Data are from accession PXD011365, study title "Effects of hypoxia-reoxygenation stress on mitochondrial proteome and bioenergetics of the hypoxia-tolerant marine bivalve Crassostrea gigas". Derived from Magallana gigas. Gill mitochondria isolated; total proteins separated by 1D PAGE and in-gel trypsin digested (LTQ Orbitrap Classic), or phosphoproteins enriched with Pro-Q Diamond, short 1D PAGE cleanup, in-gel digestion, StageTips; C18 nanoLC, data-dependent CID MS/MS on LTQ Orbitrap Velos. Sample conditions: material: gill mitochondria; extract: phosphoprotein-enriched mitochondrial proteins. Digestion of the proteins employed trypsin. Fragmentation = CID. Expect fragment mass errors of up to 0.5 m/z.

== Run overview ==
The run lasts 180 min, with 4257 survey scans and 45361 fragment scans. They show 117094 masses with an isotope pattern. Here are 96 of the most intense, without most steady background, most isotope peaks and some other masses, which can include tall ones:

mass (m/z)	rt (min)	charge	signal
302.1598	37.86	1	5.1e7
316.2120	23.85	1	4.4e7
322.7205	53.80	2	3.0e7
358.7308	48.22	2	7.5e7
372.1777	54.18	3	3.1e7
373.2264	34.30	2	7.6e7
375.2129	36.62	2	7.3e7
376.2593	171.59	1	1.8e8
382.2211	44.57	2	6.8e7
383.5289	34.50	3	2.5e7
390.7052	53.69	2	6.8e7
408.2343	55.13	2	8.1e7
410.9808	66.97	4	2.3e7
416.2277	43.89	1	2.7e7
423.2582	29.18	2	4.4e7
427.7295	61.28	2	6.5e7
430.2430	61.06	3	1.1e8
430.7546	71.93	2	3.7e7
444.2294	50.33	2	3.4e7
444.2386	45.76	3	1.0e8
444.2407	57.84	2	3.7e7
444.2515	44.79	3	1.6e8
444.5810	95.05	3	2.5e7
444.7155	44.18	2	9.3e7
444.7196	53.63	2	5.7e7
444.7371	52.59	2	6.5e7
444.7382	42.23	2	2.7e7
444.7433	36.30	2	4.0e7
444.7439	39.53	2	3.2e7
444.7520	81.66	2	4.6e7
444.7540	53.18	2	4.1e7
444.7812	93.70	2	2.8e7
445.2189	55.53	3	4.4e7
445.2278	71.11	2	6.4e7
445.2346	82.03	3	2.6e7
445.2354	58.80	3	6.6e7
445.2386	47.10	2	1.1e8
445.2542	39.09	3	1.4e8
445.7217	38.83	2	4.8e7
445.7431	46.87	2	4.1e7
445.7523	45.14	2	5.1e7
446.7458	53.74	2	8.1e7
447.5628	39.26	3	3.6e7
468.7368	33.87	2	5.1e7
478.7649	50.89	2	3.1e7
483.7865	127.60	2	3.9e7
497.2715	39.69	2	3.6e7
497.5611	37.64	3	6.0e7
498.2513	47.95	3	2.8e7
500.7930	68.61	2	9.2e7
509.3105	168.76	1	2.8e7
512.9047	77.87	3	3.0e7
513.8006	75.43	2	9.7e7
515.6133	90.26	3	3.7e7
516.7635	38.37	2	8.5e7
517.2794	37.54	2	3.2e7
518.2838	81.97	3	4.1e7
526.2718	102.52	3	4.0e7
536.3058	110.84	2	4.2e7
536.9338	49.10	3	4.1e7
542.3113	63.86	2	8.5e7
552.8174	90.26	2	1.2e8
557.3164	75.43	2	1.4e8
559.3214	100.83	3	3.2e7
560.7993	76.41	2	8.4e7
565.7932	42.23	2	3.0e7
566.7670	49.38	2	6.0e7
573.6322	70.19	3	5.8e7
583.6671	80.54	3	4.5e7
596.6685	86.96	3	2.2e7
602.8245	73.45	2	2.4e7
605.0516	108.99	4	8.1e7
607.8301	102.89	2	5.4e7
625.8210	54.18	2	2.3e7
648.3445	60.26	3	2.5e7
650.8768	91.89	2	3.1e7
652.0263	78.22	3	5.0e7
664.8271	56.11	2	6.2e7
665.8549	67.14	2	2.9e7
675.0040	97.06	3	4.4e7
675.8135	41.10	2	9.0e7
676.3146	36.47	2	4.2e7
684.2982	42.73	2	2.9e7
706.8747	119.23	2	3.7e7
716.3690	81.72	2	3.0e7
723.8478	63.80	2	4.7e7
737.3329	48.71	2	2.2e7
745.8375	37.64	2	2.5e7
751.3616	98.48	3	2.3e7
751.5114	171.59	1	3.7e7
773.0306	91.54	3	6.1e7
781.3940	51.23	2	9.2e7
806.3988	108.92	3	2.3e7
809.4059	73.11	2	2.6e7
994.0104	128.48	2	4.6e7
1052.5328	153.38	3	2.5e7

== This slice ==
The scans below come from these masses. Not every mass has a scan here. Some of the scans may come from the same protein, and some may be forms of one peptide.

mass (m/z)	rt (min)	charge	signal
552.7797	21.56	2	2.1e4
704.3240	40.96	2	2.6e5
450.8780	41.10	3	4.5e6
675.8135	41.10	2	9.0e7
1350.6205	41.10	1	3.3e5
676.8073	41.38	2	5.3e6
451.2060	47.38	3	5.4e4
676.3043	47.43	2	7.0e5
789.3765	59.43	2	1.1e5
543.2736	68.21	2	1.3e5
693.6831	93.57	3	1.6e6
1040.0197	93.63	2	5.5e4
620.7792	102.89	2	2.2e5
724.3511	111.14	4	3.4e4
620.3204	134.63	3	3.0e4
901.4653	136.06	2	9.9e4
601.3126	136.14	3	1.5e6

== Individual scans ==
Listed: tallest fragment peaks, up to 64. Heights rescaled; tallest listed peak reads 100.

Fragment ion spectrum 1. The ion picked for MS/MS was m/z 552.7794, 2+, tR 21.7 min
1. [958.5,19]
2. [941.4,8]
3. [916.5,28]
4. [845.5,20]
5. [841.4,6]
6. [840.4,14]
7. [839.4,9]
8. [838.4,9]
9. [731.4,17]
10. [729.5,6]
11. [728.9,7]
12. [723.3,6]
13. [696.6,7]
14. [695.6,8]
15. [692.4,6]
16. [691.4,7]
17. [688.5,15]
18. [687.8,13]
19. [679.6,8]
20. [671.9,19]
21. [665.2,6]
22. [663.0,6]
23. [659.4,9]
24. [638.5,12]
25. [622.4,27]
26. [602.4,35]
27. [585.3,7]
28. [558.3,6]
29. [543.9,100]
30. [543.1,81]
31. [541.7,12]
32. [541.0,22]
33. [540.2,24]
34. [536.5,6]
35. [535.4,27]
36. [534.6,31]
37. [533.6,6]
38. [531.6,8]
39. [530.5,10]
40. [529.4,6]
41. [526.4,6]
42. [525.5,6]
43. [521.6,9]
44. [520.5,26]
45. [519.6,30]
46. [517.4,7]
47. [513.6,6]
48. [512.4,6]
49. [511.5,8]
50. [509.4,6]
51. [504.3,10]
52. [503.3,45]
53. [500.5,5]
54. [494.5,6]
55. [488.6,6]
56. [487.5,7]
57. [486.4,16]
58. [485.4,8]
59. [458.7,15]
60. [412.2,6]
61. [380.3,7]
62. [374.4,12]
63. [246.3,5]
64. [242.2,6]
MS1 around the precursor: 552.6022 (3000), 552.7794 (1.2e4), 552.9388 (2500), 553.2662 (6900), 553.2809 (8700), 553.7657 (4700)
Assignment: STANEVEQVK
Estimated confidence: 0.99
Protein: Protein disulfide-isomerase (CGI_10026048, K1Q6X5, Magallana gigas)
What each peak is: {"242.2": "b3-H2O", "246.3": "y2", "374.4": "y3", "458.7": "y8^2", "485.4": "y4-H2O or b5-H2O", "503.3": "y4 or b5", "509.4": "y9^2", "543.9": "p-H2O^2", "602.4": "y5", "731.4": "y6", "845.5": "y7", "916.5": "y8", "941.4": "b9-NH3", "958.5": "b9"}

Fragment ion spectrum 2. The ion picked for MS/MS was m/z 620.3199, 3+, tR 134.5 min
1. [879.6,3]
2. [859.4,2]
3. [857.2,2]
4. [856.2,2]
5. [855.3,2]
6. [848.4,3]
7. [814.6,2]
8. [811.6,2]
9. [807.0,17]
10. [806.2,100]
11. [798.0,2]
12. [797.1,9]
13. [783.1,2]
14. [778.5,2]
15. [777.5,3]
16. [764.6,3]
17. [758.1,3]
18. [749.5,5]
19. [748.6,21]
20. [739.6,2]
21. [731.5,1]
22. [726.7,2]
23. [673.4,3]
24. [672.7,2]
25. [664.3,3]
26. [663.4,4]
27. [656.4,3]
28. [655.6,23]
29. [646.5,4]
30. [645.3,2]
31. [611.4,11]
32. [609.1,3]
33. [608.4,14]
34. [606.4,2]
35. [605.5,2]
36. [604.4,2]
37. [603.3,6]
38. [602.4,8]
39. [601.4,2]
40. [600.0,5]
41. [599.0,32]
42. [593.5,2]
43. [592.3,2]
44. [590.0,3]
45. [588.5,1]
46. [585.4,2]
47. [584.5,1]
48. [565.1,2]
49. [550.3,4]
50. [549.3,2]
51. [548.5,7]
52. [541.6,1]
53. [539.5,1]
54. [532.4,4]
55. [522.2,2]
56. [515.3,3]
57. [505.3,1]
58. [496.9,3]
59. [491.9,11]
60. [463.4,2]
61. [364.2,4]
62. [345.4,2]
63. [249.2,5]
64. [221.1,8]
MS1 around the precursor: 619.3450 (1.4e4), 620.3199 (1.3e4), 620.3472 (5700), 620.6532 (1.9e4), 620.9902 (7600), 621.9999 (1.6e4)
Assignment: TFDWLTIGH[Carbamidomethyl]TDGILGR
Estimated confidence: 0.70
Next best: another sequence or form - 0.30
Protein: Extracellular superoxide dismutase [Cu-Zn] (CGI_10004092, K1PY89, Magallana gigas), if the peptide is right
What each peak is: {"249.2": "b2", "364.2": "b3", "463.4": "y8^2", "491.9": "y9^2", "548.5": "y10^2", "550.3": "b4", "599.0": "y11^2", "645.3": "b5-H2O", "655.6": "y12^2", "663.4": "b5", "748.6": "y13^2", "758.1": "b13^2", "797.1": "y14-H2O^2", "806.2": "y14^2", "879.6": "y15^2"}

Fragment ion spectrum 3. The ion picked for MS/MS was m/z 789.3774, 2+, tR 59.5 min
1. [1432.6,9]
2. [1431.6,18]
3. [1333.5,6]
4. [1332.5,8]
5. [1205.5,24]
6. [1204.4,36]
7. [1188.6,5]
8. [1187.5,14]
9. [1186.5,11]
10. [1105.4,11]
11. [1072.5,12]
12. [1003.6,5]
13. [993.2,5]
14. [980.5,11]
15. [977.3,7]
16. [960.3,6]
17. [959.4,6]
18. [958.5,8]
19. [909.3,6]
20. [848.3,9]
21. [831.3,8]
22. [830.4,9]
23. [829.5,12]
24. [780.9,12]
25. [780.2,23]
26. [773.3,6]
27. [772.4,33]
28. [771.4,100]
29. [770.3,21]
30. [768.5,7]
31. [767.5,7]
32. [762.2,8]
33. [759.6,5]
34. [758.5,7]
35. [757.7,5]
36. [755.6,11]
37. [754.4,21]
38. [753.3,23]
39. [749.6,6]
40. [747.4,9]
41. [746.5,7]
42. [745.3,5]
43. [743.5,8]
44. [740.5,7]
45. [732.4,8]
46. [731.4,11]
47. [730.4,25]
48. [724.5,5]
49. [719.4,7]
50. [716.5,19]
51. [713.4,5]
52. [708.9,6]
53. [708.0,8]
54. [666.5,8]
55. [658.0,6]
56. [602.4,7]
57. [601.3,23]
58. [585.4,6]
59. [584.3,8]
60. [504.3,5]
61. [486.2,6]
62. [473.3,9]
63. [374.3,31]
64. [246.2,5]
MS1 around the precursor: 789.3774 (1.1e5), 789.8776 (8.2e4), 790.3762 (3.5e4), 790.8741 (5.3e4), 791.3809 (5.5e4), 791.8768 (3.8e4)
Assignment: MDSTANEVEQVKVQ
Estimated confidence: 0.99
Protein: Protein disulfide-isomerase (CGI_10026048, K1Q6X5, Magallana gigas)
What each peak is: {"246.2": "y2", "374.3": "y3", "473.3": "y4", "584.3": "y5-NH3", "601.3": "y5", "602.4": "y5 M+1", "666.5": "y12^2", "716.5": "b13^2", "730.4": "y6", "731.4": "y6 M+1", "780.2": "p-H2O^2", "829.5": "y7", "848.3": "b8", "958.5": "y8", "977.3": "b9", "1072.5": "y9", "1105.4": "b10", "1186.5": "b11-H2O", "1187.5": "b11-NH3", "1188.6": "b11-NH3 M+1", "1204.4": "b11", "1205.5": "b11 M+1", "1332.5": "b12", "1333.5": "b12 M+1", "1431.6": "b13", "1432.6": "b13 M+1"}

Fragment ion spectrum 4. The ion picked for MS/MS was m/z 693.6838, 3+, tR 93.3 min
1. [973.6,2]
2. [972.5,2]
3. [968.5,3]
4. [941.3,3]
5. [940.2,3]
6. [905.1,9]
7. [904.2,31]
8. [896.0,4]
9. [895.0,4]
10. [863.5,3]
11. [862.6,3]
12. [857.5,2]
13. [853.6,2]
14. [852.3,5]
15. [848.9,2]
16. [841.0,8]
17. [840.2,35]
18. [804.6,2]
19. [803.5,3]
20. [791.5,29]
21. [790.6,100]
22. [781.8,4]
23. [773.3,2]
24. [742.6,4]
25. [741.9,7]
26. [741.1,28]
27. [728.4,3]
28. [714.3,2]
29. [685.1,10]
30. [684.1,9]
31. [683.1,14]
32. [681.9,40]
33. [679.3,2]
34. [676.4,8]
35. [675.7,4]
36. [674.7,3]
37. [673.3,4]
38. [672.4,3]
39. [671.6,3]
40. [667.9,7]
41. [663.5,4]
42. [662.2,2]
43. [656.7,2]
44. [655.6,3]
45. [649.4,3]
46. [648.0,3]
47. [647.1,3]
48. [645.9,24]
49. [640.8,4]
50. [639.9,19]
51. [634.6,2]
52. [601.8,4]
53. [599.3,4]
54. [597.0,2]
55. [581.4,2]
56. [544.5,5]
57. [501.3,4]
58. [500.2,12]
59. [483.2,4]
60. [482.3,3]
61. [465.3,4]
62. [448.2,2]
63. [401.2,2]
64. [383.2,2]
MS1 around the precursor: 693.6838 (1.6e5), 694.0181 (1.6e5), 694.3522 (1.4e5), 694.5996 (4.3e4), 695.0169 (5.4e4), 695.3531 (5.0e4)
Assignment: GSQQVVDYN[Deamidated]GERTLEALAK
Estimated confidence: 0.85
Next best: another sequence or form - 0.15
Protein: Protein disulfide-isomerase (CGI_10026048, K1Q6X5, Magallana gigas)
What each peak is: {"401.2": "b4", "500.2": "b5", "501.3": "b5 M+1", "599.3": "b6", "645.9": "y17^3", "714.3": "b7", "741.1": "y13^2", "790.6": "y14^2", "840.2": "y15^2", "904.2": "y16^2"}

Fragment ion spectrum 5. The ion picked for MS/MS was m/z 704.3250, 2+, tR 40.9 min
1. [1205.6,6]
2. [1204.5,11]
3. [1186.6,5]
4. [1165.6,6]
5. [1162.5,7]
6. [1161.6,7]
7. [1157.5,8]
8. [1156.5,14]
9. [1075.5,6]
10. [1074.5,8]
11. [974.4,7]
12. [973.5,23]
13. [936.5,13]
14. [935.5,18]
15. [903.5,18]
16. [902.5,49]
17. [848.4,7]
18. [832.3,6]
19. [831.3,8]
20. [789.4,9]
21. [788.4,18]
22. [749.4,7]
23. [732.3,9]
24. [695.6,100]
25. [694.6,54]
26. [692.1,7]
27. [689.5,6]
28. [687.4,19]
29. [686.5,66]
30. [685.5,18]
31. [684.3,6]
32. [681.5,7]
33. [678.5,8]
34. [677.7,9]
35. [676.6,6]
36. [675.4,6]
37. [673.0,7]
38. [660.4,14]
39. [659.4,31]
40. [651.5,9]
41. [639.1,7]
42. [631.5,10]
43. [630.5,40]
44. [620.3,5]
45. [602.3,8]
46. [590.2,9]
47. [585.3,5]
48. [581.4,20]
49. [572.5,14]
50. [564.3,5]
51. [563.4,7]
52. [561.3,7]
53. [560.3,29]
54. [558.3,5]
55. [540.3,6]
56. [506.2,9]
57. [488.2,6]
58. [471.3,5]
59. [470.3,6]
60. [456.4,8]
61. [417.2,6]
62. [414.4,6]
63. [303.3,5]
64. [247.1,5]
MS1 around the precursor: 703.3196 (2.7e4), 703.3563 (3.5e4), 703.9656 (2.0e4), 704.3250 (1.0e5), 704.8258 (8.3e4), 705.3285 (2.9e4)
Assignment: MDSTANEVE[Carbamidomethyl]QVK
Estimated confidence: 0.45
Next best: MDSTANEVEQVK[Carbamidomethyl] - 0.25; another sequence or form - 0.30
Protein: Protein disulfide-isomerase (CGI_10026048, K1Q6X5, Magallana gigas), if the peptide is right
What each peak is (top candidate): {"247.1": "b2", "417.2": "b4-H2O", "488.2": "b5-H2O", "506.2": "b5", "560.3": "y4", "561.3": "y4 M+1", "572.5": "y10-H2O^2", "581.4": "y10^2", "602.3": "b6-H2O", "620.3": "b6", "659.4": "y5", "660.4": "y5 M+1", "695.6": "p-H2O^2", "732.3": "b7-NH3", "749.4": "b7", "788.4": "y6", "789.4": "y6 M+1", "831.3": "b8-NH3", "848.4": "b8", "902.5": "y7", "903.5": "y7 M+1", "973.5": "y8", "974.4": "y8 M+1", "1074.5": "y9", "1075.5": "y9 M+1", "1161.6": "y10", "1162.5": "b10"}

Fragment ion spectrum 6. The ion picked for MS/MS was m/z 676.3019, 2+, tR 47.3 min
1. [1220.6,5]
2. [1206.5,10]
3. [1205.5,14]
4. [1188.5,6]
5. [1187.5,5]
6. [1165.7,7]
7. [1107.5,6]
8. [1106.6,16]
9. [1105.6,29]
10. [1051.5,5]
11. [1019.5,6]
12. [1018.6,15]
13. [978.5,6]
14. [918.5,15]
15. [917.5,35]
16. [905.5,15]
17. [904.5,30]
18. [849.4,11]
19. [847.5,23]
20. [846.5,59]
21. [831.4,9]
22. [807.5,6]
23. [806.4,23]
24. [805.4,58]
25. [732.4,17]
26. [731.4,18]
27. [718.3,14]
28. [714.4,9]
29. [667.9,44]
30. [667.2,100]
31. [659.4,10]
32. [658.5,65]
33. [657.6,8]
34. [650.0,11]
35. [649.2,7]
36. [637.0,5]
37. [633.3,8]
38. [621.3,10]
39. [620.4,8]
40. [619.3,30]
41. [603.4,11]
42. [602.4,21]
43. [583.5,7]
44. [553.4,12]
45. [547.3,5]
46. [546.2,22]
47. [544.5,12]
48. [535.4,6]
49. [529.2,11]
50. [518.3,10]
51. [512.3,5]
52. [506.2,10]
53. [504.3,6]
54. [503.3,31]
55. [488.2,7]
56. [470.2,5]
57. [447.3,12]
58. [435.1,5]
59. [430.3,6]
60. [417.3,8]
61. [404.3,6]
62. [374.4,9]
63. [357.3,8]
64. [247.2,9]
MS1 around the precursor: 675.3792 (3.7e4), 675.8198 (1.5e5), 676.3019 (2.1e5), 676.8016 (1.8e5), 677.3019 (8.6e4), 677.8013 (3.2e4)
Against scan 3, the neutral mass is about 226.15 Da lighter. Moved by the same mass, divided by the ion's charge: scan 3's b11 to 978.5 (b9 here), b13 to 1205.5 (b11 here), y9 to 846.5 (y7 here), y12^2 to 553.4 (y10^2 here).
Assignment: MDSTAN[Deamidated]EVEQVK
Estimated confidence: 0.90
Protein: Protein disulfide-isomerase (CGI_10026048, K1Q6X5, Magallana gigas)
What each peak is: {"247.2": "b2", "374.4": "y3", "417.3": "b4-H2O", "435.1": "b4", "488.2": "b5-H2O", "503.3": "y4", "504.3": "y4 M+1", "506.2": "b5", "544.5": "y10-H2O^2", "553.4": "y10^2", "602.4": "y5", "603.4": "y5 M+1", "621.3": "b6", "667.2": "p-H2O^2", "714.4": "y6-NH3", "731.4": "y6", "831.4": "b8-H2O", "846.5": "y7", "847.5": "y7 M+1", "849.4": "b8", "917.5": "y8", "918.5": "y8 M+1", "978.5": "b9", "1018.6": "y9", "1019.5": "y9 M+1", "1105.6": "y10", "1187.5": "b11-H2O", "1188.5": "b11-NH3", "1205.5": "b11", "1206.5": "b11 M+1", "1220.6": "y11"}

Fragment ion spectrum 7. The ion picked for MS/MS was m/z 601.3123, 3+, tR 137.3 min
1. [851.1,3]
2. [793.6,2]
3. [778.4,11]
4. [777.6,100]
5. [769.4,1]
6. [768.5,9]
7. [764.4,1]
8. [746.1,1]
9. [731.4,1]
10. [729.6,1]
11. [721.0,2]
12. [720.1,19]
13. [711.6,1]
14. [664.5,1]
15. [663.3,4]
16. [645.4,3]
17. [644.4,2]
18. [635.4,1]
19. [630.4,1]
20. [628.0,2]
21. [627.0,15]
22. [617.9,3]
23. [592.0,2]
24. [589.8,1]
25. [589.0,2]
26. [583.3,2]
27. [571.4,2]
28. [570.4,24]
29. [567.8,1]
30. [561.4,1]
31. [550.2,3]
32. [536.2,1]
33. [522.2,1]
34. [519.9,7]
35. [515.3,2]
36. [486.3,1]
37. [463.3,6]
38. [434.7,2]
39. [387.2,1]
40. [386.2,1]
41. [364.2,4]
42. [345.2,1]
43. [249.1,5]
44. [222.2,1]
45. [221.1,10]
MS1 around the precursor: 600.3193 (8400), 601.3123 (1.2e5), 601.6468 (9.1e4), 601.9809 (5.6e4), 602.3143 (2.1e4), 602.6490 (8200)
Assignment: TFDWLTIGHTDGILGR
Estimated confidence: 0.99
Protein: Extracellular superoxide dismutase [Cu-Zn] (CGI_10004092, K1PY89, Magallana gigas)
What each peak is: {"221.1": "a2", "249.1": "b2", "364.2": "b3", "434.7": "y8^2", "463.3": "y9^2", "519.9": "y10^2", "550.2": "b4", "570.4": "y11^2", "617.9": "y12-H2O^2", "627.0": "y12^2", "644.4": "b11^2", "645.4": "b5-H2O", "663.3": "b5", "664.5": "b5 M+1", "720.1": "y13^2", "768.5": "y14-H2O^2", "777.6": "y14^2", "851.1": "y15^2"}

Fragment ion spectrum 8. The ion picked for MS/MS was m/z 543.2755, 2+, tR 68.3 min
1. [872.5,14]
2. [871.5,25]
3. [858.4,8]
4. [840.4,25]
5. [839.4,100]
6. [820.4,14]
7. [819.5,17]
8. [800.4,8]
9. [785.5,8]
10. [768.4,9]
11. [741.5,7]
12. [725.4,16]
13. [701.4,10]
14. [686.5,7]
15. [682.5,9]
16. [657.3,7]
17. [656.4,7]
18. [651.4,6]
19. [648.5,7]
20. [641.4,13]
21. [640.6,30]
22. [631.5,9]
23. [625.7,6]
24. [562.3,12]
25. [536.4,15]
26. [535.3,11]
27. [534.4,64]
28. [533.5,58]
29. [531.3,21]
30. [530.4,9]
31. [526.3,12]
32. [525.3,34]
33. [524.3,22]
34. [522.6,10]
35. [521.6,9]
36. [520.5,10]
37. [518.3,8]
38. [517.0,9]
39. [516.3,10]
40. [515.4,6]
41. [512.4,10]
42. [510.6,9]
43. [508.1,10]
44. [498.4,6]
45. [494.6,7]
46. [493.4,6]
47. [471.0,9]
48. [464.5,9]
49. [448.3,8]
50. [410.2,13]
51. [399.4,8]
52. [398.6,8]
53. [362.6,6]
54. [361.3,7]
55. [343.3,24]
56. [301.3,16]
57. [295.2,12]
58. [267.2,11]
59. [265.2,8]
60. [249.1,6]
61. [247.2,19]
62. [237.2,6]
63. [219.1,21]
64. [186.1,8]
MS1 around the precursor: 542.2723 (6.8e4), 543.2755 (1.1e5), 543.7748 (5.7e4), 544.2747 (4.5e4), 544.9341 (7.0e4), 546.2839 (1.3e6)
Assignment: FVNYNFPGK
Estimated confidence: 0.99
Protein: Sodium-dependent phosphate transport protein 2B (CGI_10019440, K1RQV0, Magallana gigas)
What each peak is: {"219.1": "a2", "247.2": "b2", "301.3": "y3", "343.3": "b3-H2O", "361.3": "b3", "448.3": "y4", "524.3": "b4", "534.4": "p-H2O^2", "562.3": "y5", "725.4": "y6", "768.4": "b6-NH3", "785.5": "b6", "839.4": "y7", "840.4": "y7 M+1"}

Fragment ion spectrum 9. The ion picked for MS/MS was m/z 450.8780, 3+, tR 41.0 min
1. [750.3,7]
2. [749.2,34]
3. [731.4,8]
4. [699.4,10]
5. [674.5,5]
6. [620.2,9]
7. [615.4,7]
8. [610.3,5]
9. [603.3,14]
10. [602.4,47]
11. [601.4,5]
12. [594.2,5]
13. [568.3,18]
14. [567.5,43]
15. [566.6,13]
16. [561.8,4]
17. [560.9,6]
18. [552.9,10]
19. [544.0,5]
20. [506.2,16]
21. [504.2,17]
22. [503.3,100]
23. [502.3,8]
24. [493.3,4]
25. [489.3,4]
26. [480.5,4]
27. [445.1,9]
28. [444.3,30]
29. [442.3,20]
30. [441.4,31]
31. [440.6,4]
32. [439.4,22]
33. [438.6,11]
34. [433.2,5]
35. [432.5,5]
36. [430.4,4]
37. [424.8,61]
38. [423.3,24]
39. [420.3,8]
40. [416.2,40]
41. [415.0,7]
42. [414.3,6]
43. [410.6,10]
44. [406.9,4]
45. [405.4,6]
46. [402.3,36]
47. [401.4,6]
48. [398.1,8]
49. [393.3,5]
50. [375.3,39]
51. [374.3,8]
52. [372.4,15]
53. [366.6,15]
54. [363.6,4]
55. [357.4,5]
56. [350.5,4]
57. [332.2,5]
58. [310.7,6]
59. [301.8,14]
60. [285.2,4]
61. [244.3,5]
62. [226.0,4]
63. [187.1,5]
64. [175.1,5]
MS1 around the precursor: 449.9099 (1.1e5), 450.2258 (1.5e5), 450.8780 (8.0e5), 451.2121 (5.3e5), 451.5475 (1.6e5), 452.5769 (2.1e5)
Compared with scan 6, this peptide measures about 0.98 Da lighter. Shared peaks include that scan's b5, y3, y4, y5 and y6.
Assignment: MDSTANEVEQVK
Estimated confidence: 0.99
Protein: Protein disulfide-isomerase (CGI_10026048, K1Q6X5, Magallana gigas)
What each peak is: {"301.8": "y5^2 or b6-H2O^2", "374.3": "y3", "375.3": "b7^2", "423.3": "y7^2", "424.8": "b8^2", "503.3": "y4", "504.2": "y4 M+1", "506.2": "b5", "552.9": "y10^2", "602.4": "y5", "603.3": "y5 M+1", "610.3": "y11^2", "620.2": "b6", "731.4": "y6", "749.2": "b7", "750.3": "b7 M+1"}

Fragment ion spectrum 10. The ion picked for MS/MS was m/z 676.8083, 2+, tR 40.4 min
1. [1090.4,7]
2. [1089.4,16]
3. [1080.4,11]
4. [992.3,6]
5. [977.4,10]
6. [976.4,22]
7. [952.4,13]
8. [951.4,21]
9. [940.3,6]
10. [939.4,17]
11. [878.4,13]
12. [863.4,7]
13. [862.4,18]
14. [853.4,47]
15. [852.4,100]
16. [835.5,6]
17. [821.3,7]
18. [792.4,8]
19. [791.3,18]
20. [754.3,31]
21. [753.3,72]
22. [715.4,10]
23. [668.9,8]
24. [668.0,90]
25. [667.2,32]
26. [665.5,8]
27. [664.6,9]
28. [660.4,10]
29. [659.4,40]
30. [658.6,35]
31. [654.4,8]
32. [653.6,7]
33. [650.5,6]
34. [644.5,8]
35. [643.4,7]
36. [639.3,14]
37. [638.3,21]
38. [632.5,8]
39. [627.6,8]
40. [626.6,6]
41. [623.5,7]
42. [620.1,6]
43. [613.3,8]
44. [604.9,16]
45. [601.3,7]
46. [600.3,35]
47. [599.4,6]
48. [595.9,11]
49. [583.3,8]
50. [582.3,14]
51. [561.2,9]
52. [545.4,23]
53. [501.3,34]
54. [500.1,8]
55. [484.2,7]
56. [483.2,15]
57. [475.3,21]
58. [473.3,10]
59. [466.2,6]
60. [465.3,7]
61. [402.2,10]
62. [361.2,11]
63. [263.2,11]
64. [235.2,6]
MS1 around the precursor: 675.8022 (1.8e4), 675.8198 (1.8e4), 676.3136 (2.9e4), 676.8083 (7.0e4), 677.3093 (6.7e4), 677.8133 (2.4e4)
Assignment: GSQQ[Deamidated]VVDYNGER
Estimated confidence: 0.70
Next best: GSQ[Deamidated]QVVDYNGER - 0.25
Protein: Protein disulfide-isomerase (CGI_10026048, K1Q6X5, Magallana gigas)
What each peak is (top candidate): {"361.2": "y3", "402.2": "b4", "473.3": "a5", "475.3": "y4", "483.2": "b5-H2O", "501.3": "b5", "582.3": "b6-H2O", "595.9": "y10-H2O^2", "600.3": "b6", "601.3": "b6 M+1", "604.9": "y10^2", "638.3": "y5", "668.0": "p-H2O^2", "715.4": "b7", "753.3": "y6", "754.3": "y6 M+1", "835.5": "y7-NH3", "852.4": "y7", "853.4": "y7 M+1", "878.4": "b8", "951.4": "y8", "952.4": "y8 M+1", "992.3": "b9", "1080.4": "y9"}

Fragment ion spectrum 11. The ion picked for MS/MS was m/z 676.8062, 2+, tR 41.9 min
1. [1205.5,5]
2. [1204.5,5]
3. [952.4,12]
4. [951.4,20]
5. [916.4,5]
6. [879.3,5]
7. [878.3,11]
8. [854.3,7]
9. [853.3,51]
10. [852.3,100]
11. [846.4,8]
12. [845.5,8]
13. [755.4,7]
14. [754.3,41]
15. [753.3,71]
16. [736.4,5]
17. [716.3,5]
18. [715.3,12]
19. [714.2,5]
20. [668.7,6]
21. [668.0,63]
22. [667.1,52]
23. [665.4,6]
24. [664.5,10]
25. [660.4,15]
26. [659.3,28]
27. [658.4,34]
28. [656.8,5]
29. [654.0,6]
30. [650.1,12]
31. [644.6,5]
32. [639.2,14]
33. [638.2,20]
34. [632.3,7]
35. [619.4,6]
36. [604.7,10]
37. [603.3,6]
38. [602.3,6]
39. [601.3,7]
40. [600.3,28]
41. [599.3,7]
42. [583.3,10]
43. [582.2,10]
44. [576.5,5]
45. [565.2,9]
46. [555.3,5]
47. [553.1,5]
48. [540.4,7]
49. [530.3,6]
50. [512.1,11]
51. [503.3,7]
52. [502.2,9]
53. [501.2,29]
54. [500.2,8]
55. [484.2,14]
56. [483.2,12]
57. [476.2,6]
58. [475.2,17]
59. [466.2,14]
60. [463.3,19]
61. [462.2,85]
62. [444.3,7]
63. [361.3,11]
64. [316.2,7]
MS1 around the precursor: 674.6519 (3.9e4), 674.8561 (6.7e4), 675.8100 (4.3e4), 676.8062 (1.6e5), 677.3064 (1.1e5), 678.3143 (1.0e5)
Assignment: GSQ[Deamidated]QVVDYNGER
Estimated confidence: 0.80
Next best: GSQQ[Deamidated]VVDYNGER - 0.20
Protein: Protein disulfide-isomerase (CGI_10026048, K1Q6X5, Magallana gigas)
What each peak is (top candidate): {"361.3": "y3", "475.2": "y4", "483.2": "b5-H2O", "484.2": "b5-NH3", "501.2": "b5", "502.2": "b5 M+1", "540.4": "y9^2", "582.2": "b6-H2O", "600.3": "b6", "601.3": "b6 M+1", "604.7": "y10^2", "638.2": "y5", "668.0": "p-H2O^2", "715.3": "b7", "716.3": "b7 M+1", "753.3": "y6", "754.3": "y6 M+1", "852.3": "y7", "853.3": "y7 M+1", "878.3": "b8", "879.3": "b8 M+1", "951.4": "y8", "952.4": "y8 M+1"}

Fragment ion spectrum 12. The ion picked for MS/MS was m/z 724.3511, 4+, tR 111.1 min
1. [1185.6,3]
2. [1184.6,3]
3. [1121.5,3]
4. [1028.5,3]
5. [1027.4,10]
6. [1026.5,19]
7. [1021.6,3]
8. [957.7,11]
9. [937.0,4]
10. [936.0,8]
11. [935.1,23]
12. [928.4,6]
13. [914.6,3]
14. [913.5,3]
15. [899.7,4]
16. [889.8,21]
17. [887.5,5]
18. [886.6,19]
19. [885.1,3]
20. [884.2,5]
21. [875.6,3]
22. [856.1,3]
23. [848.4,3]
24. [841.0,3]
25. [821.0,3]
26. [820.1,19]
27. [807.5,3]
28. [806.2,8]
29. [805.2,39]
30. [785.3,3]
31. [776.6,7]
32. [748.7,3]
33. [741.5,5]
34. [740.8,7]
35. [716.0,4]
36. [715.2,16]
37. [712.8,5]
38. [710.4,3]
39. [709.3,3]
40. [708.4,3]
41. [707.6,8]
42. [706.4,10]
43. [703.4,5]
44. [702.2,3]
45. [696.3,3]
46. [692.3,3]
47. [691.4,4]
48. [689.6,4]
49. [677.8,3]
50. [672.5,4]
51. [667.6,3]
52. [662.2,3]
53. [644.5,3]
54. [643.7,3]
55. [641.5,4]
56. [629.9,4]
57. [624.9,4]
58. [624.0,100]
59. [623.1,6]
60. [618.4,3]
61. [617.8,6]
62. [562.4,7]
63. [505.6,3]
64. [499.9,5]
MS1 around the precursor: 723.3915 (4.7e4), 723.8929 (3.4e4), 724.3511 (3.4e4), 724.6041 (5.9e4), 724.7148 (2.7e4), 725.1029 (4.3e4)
Assignment: IDFVAHDDLPYGAGNTEDIYQGLKDK
Estimated confidence: 0.90
Protein: choline-phosphate cytidylyltransferase (A0A8W8IT69, Magallana gigas)
What each peak is: {"624.0": "y17^3", "805.2": "y15^2", "886.6": "y16^2", "889.8": "y24^3", "913.5": "b8", "935.1": "y17^2", "1026.5": "b9", "1027.4": "b9 M+1"}

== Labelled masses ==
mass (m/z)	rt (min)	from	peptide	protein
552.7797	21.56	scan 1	STANEVEQVK	Protein disulfide-isomerase (K1Q6X5)
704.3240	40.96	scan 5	MDSTANEVE[Carbamidomethyl]QVK (only a guess)	Protein disulfide-isomerase (K1Q6X5), if the peptide is right
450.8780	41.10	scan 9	MDSTANEVEQVK	Protein disulfide-isomerase (K1Q6X5)
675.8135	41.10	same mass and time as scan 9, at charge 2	MDSTANEVEQVK	Protein disulfide-isomerase (K1Q6X5)
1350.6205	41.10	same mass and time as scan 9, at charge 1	MDSTANEVEQVK	Protein disulfide-isomerase (K1Q6X5)
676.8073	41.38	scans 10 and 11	GSQ[Deamidated]QVVDYNGER (site uncertain)	Protein disulfide-isomerase (K1Q6X5)
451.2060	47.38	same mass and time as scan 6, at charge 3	MDSTAN[Deamidated]EVEQVK	Protein disulfide-isomerase (K1Q6X5)
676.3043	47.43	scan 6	MDSTAN[Deamidated]EVEQVK	Protein disulfide-isomerase (K1Q6X5)
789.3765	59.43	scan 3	MDSTANEVEQVKVQ	Protein disulfide-isomerase (K1Q6X5)
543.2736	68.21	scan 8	FVNYNFPGK	Sodium-dependent phosphate transport protein 2B (K1RQV0)
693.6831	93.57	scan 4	GSQQVVDYN[Deamidated]GERTLEALAK	Protein disulfide-isomerase (K1Q6X5)
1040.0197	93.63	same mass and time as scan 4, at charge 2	GSQQVVDYN[Deamidated]GERTLEALAK	Protein disulfide-isomerase (K1Q6X5)
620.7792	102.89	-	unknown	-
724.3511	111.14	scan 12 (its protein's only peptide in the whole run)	IDFVAHDDLPYGAGNTEDIYQGLKDK	choline-phosphate cytidylyltransferase (A0A8W8IT69) (rests on one peptide)
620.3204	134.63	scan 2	TFDWLTIGH[Carbamidomethyl]TDGILGR (uncertain)	Extracellular superoxide dismutase [Cu-Zn] (K1PY89), if the peptide is right
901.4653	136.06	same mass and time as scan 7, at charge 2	TFDWLTIGHTDGILGR	Extracellular superoxide dismutase [Cu-Zn] (K1PY89)
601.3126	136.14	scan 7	TFDWLTIGHTDGILGR	Extracellular superoxide dismutase [Cu-Zn] (K1PY89)

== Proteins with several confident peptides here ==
- Scans 1, 3, 4, 6, 9, 10 and 11: 5 peptides of Protein disulfide-isomerase (CGI_10026048, K1Q6X5, Magallana gigas). These scans cover residues 420-433 and 444-462 of its 495 residues. Scan 5 may belong here too.